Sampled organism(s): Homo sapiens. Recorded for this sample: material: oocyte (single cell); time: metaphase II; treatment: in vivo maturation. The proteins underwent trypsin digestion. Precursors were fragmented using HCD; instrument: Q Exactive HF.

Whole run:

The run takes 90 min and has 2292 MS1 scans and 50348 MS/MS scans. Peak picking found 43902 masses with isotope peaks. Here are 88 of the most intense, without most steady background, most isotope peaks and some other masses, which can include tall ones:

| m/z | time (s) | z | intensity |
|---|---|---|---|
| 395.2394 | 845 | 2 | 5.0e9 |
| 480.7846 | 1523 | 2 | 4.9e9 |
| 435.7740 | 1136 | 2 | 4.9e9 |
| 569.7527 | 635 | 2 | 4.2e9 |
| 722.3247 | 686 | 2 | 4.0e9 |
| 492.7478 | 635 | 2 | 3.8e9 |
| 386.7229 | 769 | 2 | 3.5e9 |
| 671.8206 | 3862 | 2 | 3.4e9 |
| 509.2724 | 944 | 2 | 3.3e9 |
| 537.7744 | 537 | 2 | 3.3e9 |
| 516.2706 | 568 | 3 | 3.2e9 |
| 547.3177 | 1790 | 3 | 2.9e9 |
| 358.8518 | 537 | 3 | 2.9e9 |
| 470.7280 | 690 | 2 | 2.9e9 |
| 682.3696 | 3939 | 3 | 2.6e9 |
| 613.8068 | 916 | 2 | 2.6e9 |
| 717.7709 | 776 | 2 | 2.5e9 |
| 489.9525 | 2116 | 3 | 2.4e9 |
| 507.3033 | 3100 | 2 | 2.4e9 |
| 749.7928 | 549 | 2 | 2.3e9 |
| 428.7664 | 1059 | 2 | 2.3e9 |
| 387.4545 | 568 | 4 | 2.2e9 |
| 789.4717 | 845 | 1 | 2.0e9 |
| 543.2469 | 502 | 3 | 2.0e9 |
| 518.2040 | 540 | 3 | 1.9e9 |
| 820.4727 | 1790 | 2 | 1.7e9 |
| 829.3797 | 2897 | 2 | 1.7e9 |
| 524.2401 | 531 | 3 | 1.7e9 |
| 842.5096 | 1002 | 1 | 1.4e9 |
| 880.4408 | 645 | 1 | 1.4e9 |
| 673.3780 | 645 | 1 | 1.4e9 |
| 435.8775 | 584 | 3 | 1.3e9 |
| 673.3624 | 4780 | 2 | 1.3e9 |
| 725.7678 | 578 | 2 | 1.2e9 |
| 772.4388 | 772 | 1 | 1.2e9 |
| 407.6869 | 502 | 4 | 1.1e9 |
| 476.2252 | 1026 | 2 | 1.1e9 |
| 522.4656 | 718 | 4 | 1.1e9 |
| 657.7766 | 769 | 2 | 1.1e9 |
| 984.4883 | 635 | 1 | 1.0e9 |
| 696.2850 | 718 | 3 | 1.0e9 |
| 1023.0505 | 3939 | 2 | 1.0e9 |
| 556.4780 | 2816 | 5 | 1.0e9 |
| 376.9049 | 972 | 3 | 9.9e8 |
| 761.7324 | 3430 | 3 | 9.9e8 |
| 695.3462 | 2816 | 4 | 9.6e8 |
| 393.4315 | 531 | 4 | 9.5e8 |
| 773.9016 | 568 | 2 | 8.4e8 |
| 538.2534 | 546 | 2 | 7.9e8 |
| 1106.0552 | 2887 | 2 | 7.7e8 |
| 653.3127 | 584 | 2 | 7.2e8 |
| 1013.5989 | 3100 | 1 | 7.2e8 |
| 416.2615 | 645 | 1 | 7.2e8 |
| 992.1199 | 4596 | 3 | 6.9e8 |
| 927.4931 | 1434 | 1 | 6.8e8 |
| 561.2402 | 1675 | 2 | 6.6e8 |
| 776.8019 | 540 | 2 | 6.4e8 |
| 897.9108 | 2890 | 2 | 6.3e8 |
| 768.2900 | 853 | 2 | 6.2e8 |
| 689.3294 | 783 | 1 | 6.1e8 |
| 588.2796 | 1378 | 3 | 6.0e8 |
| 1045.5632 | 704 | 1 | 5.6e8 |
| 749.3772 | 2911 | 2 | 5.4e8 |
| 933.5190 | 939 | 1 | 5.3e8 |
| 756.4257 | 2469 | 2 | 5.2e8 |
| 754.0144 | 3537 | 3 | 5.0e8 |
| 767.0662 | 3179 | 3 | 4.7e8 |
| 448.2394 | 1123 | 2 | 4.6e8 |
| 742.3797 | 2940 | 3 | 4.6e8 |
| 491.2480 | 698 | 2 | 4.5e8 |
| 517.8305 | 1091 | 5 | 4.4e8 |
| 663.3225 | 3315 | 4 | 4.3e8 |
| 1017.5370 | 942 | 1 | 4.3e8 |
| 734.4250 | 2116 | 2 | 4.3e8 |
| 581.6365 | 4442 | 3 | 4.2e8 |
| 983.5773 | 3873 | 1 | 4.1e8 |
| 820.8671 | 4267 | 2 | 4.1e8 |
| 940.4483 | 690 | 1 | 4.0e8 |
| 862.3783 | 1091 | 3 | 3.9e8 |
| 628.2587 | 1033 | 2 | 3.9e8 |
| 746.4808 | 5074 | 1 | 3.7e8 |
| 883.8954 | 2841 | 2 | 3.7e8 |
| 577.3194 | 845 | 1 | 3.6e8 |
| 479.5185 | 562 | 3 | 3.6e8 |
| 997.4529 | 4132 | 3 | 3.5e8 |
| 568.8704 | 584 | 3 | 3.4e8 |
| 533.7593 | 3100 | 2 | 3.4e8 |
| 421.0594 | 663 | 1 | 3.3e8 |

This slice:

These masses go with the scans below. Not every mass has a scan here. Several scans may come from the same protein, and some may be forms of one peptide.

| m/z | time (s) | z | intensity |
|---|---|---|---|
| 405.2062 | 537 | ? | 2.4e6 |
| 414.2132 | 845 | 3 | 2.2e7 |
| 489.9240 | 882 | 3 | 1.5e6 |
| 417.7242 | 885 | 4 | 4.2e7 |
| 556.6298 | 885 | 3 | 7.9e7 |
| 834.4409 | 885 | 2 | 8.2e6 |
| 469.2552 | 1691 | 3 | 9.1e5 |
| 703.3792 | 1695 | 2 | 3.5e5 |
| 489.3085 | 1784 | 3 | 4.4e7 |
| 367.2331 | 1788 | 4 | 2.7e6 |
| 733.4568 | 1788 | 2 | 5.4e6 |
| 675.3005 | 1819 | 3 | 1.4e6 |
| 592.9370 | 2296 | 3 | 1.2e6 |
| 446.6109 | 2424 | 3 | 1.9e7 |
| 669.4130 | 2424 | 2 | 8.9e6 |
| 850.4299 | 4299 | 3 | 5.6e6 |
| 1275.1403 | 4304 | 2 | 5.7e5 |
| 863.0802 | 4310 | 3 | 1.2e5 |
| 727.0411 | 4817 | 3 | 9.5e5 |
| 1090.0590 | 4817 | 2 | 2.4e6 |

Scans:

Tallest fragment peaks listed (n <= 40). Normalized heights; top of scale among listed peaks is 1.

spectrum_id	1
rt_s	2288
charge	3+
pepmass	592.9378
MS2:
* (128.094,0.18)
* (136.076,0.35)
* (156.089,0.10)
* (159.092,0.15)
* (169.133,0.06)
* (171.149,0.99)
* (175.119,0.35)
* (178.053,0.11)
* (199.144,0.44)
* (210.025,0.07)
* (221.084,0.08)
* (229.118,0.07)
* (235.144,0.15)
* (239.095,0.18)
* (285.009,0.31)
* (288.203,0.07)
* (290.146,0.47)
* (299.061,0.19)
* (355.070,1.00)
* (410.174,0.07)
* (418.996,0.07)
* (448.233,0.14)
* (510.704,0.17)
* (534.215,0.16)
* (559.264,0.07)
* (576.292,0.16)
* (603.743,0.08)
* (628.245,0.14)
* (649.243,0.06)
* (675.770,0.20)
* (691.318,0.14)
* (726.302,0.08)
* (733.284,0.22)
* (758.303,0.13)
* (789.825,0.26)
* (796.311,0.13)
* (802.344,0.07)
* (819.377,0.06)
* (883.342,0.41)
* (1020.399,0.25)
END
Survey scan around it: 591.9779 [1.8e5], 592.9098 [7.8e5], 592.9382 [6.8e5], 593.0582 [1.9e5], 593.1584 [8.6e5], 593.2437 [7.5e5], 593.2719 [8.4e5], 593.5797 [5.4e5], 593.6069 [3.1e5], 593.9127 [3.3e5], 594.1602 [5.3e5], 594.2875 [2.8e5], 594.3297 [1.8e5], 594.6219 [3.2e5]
Rank 1: VVIDGSWHSFDEDDR 0.90
Source protein: NACHT, LRR and PYD domains-containing protein 5 (NLRP5, P59047)
What each peak is:
175.119  y1
290.146  y2
534.215  y4
649.243  y5
796.311  y6
883.342  y7
1020.399  y8
510.704  y8 2+
603.743  y9 2+
675.770  y11 2+
733.284  y12 2+
789.825  y13 2+
199.144  b2
171.149  a2
229.118  internal ID
159.092  imm(W)

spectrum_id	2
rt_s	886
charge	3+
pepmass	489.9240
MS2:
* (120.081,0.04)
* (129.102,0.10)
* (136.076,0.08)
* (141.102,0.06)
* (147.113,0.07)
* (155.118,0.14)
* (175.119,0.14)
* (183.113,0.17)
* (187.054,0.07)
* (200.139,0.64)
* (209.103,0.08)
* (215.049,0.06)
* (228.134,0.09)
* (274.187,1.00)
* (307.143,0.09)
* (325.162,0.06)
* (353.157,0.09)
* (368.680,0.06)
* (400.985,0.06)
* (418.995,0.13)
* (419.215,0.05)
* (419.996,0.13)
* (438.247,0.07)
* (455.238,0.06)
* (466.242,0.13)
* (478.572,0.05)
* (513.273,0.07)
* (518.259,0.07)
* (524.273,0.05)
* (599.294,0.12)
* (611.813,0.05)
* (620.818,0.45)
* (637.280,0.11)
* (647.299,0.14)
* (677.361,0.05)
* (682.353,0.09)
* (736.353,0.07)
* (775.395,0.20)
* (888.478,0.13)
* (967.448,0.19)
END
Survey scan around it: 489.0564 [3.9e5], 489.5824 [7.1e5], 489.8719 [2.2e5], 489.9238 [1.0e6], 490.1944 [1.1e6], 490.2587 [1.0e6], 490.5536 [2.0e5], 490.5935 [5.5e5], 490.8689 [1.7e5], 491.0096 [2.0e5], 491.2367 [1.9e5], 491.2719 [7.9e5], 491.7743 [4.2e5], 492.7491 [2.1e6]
Rank 1: NLGGTHLKEEDVR 0.99
Source protein: NACHT, LRR and PYD domains-containing protein 5 (NLRP5, P59047)
What each peak is:
175.119  y1
274.187  y2
518.259  y4
647.299  y5
775.395  y6
888.478  y7
513.273  y8 2+
620.818  y11 2+
677.361  y12 2+
228.134  b2
611.813  y11-H2O 2+
200.139  a2
353.157  internal GGTH

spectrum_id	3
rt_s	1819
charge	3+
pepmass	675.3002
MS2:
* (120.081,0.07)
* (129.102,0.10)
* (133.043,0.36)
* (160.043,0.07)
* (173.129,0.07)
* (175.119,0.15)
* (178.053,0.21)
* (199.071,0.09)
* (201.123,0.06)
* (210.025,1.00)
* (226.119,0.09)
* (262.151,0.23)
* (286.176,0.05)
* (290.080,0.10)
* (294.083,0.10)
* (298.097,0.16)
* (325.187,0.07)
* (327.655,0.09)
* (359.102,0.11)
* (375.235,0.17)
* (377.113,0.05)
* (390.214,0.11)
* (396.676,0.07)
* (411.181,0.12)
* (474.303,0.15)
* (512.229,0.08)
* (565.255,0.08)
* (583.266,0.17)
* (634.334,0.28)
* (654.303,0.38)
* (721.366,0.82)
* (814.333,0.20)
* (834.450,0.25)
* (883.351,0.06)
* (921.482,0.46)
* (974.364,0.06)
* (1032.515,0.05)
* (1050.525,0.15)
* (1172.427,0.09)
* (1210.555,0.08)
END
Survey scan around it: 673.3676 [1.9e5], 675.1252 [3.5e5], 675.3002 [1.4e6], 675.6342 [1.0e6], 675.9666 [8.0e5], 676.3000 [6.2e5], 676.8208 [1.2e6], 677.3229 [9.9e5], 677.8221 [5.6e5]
Rank 1: C[+57.0215]HLTAAC[+57.0215]C[+57.0215]ESLSC[+57.0215]VISR 0.99
Source protein: NACHT, LRR and PYD domains-containing protein 5 (NLRP5, P59047)
What each peak is:
175.119  y1
262.151  y2
375.235  y3
474.303  y4
634.334  y5
721.366  y6
834.450  y7
921.482  y8
1050.525  y9
1210.555  y10
298.097  b2
411.181  b3
512.229  b4
583.266  b5
654.303  b6
327.655  b6 2+
814.333  b7
974.364  b8
1032.515  y9-H2O
565.255  b5-H2O
1172.427  b10-H2O
133.043  a1
173.129  internal SL-CO
201.123  internal SL
286.176  internal LTA
290.080  internal C[+57.0215]E
359.102  internal C[+57.0215]ES-H2O
377.113  internal C[+57.0215]ES

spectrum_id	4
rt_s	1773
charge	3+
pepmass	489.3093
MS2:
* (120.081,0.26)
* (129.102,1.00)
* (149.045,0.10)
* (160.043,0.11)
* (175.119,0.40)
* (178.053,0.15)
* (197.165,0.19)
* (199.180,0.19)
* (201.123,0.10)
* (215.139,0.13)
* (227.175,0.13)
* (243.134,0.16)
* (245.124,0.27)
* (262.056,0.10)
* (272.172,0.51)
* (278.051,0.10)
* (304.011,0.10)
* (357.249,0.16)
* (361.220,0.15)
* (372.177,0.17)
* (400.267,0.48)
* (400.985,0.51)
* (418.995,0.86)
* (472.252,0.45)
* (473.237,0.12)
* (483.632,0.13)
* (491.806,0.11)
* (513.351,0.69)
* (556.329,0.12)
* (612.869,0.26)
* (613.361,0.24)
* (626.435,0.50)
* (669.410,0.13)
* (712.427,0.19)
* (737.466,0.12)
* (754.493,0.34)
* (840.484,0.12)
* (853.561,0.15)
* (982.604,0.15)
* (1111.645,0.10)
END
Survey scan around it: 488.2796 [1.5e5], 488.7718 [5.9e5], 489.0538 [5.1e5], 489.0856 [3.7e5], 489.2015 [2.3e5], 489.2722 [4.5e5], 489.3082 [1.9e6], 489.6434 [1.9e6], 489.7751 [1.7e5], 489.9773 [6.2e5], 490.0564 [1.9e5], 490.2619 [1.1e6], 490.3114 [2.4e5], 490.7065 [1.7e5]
Rank 1: KLLEEVQLLKPR 0.99
Source protein: NACHT, LRR and PYD domains-containing protein 5 (NLRP5, P59047)
What each peak is:
175.119  y1
272.172  y2
400.267  y3
513.351  y4
626.435  y5
754.493  y6
853.561  y7
982.604  y8
491.806  y8 2+
1111.645  y9
556.329  y9 2+
612.869  y10 2+
669.410  y11 2+
613.361  b5
712.427  b6
840.484  b7
737.466  y6-NH3
483.632  p-NH3 3+
199.180  internal LL-CO
215.139  internal LE-CO
227.175  internal LL
243.134  internal LE
372.177  internal LEE

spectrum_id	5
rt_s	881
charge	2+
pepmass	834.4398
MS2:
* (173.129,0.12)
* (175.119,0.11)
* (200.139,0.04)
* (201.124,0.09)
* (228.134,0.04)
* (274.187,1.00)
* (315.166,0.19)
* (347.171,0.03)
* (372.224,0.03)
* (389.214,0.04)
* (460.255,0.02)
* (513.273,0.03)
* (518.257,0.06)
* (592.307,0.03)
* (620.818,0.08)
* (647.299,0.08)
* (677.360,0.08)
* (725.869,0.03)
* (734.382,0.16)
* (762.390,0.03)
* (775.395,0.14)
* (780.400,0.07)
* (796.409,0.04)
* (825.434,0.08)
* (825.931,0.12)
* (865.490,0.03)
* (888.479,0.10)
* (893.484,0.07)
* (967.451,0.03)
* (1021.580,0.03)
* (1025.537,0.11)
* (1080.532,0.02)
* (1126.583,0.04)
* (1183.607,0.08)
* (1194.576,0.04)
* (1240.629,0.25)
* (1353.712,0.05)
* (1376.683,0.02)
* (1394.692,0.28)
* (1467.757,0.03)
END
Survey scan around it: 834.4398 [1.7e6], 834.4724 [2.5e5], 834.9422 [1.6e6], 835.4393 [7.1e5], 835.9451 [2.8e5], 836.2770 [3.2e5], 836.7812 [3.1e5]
Compared with scan 2, this peptide measures about 200.11 Da heavier. Shared peaks include that scan's y2, y4, y5, y6, y7, y8 2+, y11 2+ and y12 2+.
Rank 1: SLNLGGTHLKEEDVR 0.99
Source protein: NACHT, LRR and PYD domains-containing protein 5 (NLRP5, P59047)
What each peak is:
175.119  y1
274.187  y2
389.214  y3
518.257  y4
647.299  y5
775.395  y6
888.479  y7
1025.537  y8
513.273  y8 2+
1126.583  y9
1183.607  y10
592.307  y10 2+
1240.629  y11
620.818  y11 2+
1353.712  y12
677.360  y12 2+
1467.757  y13
734.382  y13 2+
201.124  b2
315.166  b3
780.400  b8
893.484  b9
1021.580  b10
1394.692  b13
725.869  y13-NH3 2+
762.390  b8-H2O
1376.683  b13-H2O
173.129  a2
865.490  a9
825.434  p-H2O 2+
825.931  p-NH3 2+
200.139  internal LN-CO
228.134  internal LN

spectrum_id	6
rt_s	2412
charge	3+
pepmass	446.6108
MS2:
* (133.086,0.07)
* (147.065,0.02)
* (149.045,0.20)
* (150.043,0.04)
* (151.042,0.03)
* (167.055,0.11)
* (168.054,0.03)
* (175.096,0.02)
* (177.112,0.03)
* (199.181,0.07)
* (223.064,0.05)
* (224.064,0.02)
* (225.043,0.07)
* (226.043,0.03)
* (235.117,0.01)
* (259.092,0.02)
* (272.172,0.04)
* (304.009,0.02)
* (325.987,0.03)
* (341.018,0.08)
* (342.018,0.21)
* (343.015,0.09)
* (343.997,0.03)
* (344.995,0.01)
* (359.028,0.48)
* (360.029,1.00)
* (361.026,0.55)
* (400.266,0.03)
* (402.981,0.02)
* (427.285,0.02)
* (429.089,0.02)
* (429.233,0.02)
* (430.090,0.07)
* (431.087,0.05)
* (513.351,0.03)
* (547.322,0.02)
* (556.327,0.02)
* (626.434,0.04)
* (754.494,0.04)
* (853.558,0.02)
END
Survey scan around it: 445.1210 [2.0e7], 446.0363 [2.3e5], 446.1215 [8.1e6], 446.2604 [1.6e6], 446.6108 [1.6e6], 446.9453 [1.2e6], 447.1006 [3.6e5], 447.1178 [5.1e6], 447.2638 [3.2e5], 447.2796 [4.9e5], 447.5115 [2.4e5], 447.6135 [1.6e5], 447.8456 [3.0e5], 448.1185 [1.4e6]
Against scan 4, this peptide measures about 128.10 Da lighter. Shared peaks include scan 4's y2, y3, y4, y5, y6, y7 and y9 2+.
Rank 1: LLEEVQLLKPR 0.90
Source protein: NACHT, LRR and PYD domains-containing protein 5 (NLRP5, P59047)
What each peak is:
272.172  y2
400.266  y3
513.351  y4
626.434  y5
754.494  y6
853.558  y7
427.285  y7 2+
556.327  y9 2+
547.322  y9-H2O 2+
199.181  a2

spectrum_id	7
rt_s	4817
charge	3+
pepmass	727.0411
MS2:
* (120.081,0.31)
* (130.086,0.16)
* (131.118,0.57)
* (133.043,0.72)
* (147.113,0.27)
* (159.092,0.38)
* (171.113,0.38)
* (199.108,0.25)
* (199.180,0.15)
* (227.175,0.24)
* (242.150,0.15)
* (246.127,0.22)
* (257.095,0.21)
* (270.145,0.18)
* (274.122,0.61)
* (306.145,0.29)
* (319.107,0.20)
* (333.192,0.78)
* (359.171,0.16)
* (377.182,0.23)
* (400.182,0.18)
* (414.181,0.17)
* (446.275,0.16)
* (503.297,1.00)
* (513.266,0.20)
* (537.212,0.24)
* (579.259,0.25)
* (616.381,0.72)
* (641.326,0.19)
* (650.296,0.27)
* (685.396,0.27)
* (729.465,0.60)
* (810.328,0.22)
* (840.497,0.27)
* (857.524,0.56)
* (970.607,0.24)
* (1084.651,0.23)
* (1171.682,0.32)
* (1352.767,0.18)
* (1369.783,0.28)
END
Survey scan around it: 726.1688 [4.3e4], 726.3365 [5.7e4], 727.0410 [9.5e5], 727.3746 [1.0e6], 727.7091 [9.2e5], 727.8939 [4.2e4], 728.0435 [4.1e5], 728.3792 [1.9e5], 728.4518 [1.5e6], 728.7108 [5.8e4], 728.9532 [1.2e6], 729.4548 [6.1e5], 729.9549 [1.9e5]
Rank 1: LC[+57.0215]SAFAC[+57.0215]PTSNLQIIGLWK 0.99
Source protein: NACHT, LRR and PYD domains-containing protein 5 (NLRP5, P59047)
What each peak is:
147.113  y1
333.192  y2
446.275  y3
503.297  y4
616.381  y5
729.465  y6
857.524  y7
970.607  y8
1084.651  y9
1171.682  y10
1369.783  y12
685.396  y12 2+
274.122  b2
579.259  b5
650.296  b6
810.328  b7
130.086  y1-NH3
840.497  y7-NH3
1352.767  y12-NH3
414.181  b4-H2O
246.127  a2
171.113  internal IG
199.108  internal PT
199.180  internal II-CO
227.175  internal II
242.150  internal LQ
306.145  internal SAF
319.107  internal C[+57.0215]SA
377.182  internal SAFA
400.182  internal PTSN
513.266  internal PTSNL
641.326  internal PTSNLQ
120.081  imm(F)
133.043  imm(C(cam))
159.092  imm(W)

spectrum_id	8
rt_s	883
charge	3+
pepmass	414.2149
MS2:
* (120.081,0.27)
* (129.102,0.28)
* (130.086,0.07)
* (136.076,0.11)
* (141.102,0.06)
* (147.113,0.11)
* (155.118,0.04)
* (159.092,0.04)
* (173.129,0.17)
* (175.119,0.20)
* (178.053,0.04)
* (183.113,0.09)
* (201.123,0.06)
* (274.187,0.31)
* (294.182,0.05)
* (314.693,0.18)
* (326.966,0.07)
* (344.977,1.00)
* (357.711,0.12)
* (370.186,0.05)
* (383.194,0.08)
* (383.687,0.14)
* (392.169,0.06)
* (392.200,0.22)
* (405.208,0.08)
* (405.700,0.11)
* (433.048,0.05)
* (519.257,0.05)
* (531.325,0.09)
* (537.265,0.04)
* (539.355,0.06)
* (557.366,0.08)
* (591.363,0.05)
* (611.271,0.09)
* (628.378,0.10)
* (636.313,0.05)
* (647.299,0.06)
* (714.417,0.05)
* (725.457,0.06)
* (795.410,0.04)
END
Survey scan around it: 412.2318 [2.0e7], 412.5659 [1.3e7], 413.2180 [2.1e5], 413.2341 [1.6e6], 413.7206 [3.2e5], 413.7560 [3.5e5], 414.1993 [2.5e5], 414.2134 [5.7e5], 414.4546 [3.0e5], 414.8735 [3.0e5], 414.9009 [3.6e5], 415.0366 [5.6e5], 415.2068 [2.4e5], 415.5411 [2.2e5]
Compared with scan 2, this peptide measures about 227.13 Da lighter. Shared peaks include scan 2's y1, y2 and y5.
Rank 1: GGTHLKEEDVR 0.65
Source protein: NACHT, LRR and PYD domains-containing protein 5 (NLRP5, P59047), if the peptide is right
What each peak is:
175.119  y1
274.187  y2
647.299  y5

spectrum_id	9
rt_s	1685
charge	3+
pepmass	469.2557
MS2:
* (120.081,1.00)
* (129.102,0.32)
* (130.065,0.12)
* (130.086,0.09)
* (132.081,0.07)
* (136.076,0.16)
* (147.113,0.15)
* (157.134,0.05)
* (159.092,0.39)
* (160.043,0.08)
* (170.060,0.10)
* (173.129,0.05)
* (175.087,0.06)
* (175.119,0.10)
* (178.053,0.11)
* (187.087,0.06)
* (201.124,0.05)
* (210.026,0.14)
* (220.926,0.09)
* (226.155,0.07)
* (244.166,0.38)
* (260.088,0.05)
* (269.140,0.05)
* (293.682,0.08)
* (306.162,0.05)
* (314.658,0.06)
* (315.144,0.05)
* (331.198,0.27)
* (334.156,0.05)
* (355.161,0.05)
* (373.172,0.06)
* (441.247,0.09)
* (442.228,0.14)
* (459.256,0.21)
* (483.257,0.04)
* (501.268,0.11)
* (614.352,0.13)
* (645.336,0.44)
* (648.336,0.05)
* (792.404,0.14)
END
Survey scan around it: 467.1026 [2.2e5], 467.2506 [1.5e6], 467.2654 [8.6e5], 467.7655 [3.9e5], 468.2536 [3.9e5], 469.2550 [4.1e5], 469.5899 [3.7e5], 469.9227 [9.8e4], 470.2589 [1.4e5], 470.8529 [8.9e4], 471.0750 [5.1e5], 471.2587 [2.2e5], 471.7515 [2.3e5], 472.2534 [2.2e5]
Rank 1: LKDGSLFWQSPK 0.99
Source protein: Ubiquitin-like modifier-activating enzyme 6 (UBA6, A0AVT1)
What each peak is:
147.113  y1
244.166  y2
331.198  y3
459.256  y4
645.336  y5
792.404  y6
501.268  b5
614.352  b6
129.102  y1-H2O
130.086  y1-NH3
226.155  y2-H2O
441.247  y4-H2O
442.228  y4-NH3
314.658  y5-NH3 2+
483.257  b5-H2O
173.129  internal SL-CO
201.124  internal SL
260.088  internal DGS
306.162  internal FW-CO
315.144  internal WQ
334.156  internal FW
373.172  internal DGSL
120.081  imm(F)
159.092  imm(W)

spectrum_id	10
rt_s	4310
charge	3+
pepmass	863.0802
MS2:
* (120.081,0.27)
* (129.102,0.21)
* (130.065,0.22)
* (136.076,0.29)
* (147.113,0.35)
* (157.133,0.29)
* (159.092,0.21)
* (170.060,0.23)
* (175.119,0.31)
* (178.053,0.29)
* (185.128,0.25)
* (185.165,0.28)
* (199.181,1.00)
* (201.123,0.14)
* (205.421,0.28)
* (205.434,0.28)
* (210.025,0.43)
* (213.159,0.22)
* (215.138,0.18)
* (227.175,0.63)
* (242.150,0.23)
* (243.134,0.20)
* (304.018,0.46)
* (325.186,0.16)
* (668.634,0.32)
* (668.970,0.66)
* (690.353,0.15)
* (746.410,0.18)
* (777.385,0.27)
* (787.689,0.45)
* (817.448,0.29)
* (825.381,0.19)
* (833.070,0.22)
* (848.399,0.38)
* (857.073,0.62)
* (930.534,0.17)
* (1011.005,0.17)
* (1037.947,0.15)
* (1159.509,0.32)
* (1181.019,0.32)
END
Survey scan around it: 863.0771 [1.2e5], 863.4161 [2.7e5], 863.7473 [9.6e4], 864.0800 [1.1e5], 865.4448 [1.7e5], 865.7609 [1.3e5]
Rank 1: LILEDC[+57.0215]GITATGC[+57.0215]QSLASALVSNR, carrying a calcium ion in place of two protons (+37.947 Da) at an undetermined site 0.40
Source protein: NACHT, LRR and PYD domains-containing protein 5 (NLRP5, P59047), if the peptide is right
What each peak is:
175.119  y1
746.410  y7
817.448  y8
930.534  y9
1181.019  y22 2+
787.689  y22 3+
825.381  y23 3+
227.175  b2
199.181  a2
857.073  p-H2O 3+

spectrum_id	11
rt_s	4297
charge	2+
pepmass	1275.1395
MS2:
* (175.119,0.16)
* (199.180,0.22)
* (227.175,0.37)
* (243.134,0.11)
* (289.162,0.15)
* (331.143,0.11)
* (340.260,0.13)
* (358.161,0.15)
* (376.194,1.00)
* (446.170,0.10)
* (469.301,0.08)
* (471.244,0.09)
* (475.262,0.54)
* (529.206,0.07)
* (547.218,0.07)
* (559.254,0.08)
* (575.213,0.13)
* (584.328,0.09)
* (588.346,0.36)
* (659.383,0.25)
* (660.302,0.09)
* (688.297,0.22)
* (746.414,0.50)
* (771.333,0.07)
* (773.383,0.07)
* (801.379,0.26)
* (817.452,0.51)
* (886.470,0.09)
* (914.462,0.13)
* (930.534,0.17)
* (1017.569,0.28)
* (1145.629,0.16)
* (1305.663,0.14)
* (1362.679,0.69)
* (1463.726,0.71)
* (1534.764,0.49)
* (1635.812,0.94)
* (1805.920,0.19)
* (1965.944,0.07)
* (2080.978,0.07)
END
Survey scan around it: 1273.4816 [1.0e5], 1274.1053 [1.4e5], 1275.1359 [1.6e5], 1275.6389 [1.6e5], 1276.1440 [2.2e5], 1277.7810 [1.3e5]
Rank 1: LILEDC[+57.0215]GITATGC[+57.0215]QSLASALVSNR 0.99
Source protein: NACHT, LRR and PYD domains-containing protein 5 (NLRP5, P59047)
What each peak is:
175.119  y1
289.162  y2
376.194  y3
475.262  y4
588.346  y5
659.383  y6
746.414  y7
817.452  y8
930.534  y9
1017.569  y10
1145.629  y11
1305.663  y12
1362.679  y13
1463.726  y14
1534.764  y15
1635.812  y16
1805.920  y18
1965.944  y19
2080.978  y20
227.175  b2
340.260  b3
469.301  b4
584.328  b5
801.379  b7
914.462  b8
199.180  a2
773.383  a7
886.470  a8
243.134  internal LE
331.143  internal C[+57.0215]GI
358.161  internal LED
446.170  internal DC[+57.0215]GI
471.244  internal ILED

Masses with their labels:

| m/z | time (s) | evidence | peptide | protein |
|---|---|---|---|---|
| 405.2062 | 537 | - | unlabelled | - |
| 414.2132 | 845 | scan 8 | GGTHLKEEDVR (uncertain) | NLRP5, if the peptide is right |
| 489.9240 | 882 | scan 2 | NLGGTHLKEEDVR | NLRP5 |
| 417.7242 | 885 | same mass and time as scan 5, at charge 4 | SLNLGGTHLKEEDVR | NLRP5 |
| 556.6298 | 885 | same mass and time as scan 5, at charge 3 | SLNLGGTHLKEEDVR | NLRP5 |
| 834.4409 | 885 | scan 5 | SLNLGGTHLKEEDVR | NLRP5 |
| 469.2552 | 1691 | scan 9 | LKDGSLFWQSPK | UBA6 |
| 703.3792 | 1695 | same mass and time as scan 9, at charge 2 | LKDGSLFWQSPK | UBA6 |
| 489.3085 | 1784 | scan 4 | KLLEEVQLLKPR | NLRP5 |
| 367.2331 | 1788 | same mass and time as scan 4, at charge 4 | KLLEEVQLLKPR | NLRP5 |
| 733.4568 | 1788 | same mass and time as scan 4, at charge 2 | KLLEEVQLLKPR | NLRP5 |
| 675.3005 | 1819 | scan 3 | C[+57.0215]HLTAAC[+57.0215]C[+57.0215]ESLSC[+57.0215]VISR | NLRP5 |
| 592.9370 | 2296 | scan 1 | VVIDGSWHSFDEDDR | NLRP5 |
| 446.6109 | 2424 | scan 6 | LLEEVQLLKPR | NLRP5 |
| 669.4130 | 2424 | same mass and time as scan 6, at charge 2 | LLEEVQLLKPR | NLRP5 |
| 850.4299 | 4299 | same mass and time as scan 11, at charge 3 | LILEDC[+57.0215]GITATGC[+57.0215]QSLASALVSNR | NLRP5 |
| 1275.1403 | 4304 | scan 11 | LILEDC[+57.0215]GITATGC[+57.0215]QSLASALVSNR | NLRP5 |
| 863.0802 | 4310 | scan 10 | LILEDC[+57.0215]GITATGC[+57.0215]QSLASALVSNR with a calcium ion in place of two protons (+37.947 Da); the site is not settled (only a guess) | NLRP5, if the peptide is right |
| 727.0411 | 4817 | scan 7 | LC[+57.0215]SAFAC[+57.0215]PTSNLQIIGLWK | NLRP5 |
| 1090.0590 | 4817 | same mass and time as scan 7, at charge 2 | LC[+57.0215]SAFAC[+57.0215]PTSNLQIIGLWK | NLRP5 |

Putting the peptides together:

- Scans 1, 2, 3, 4, 5, 6, 7 and 11: 8 peptides of NACHT, LRR and PYD domains-containing protein 5 (NLRP5, P59047). These scans cover residues 841-855, 928-951, 1047-1063, 1142-1160 and 1169-1195 of its 1200 residues. Scans 8 and 10 may belong here too.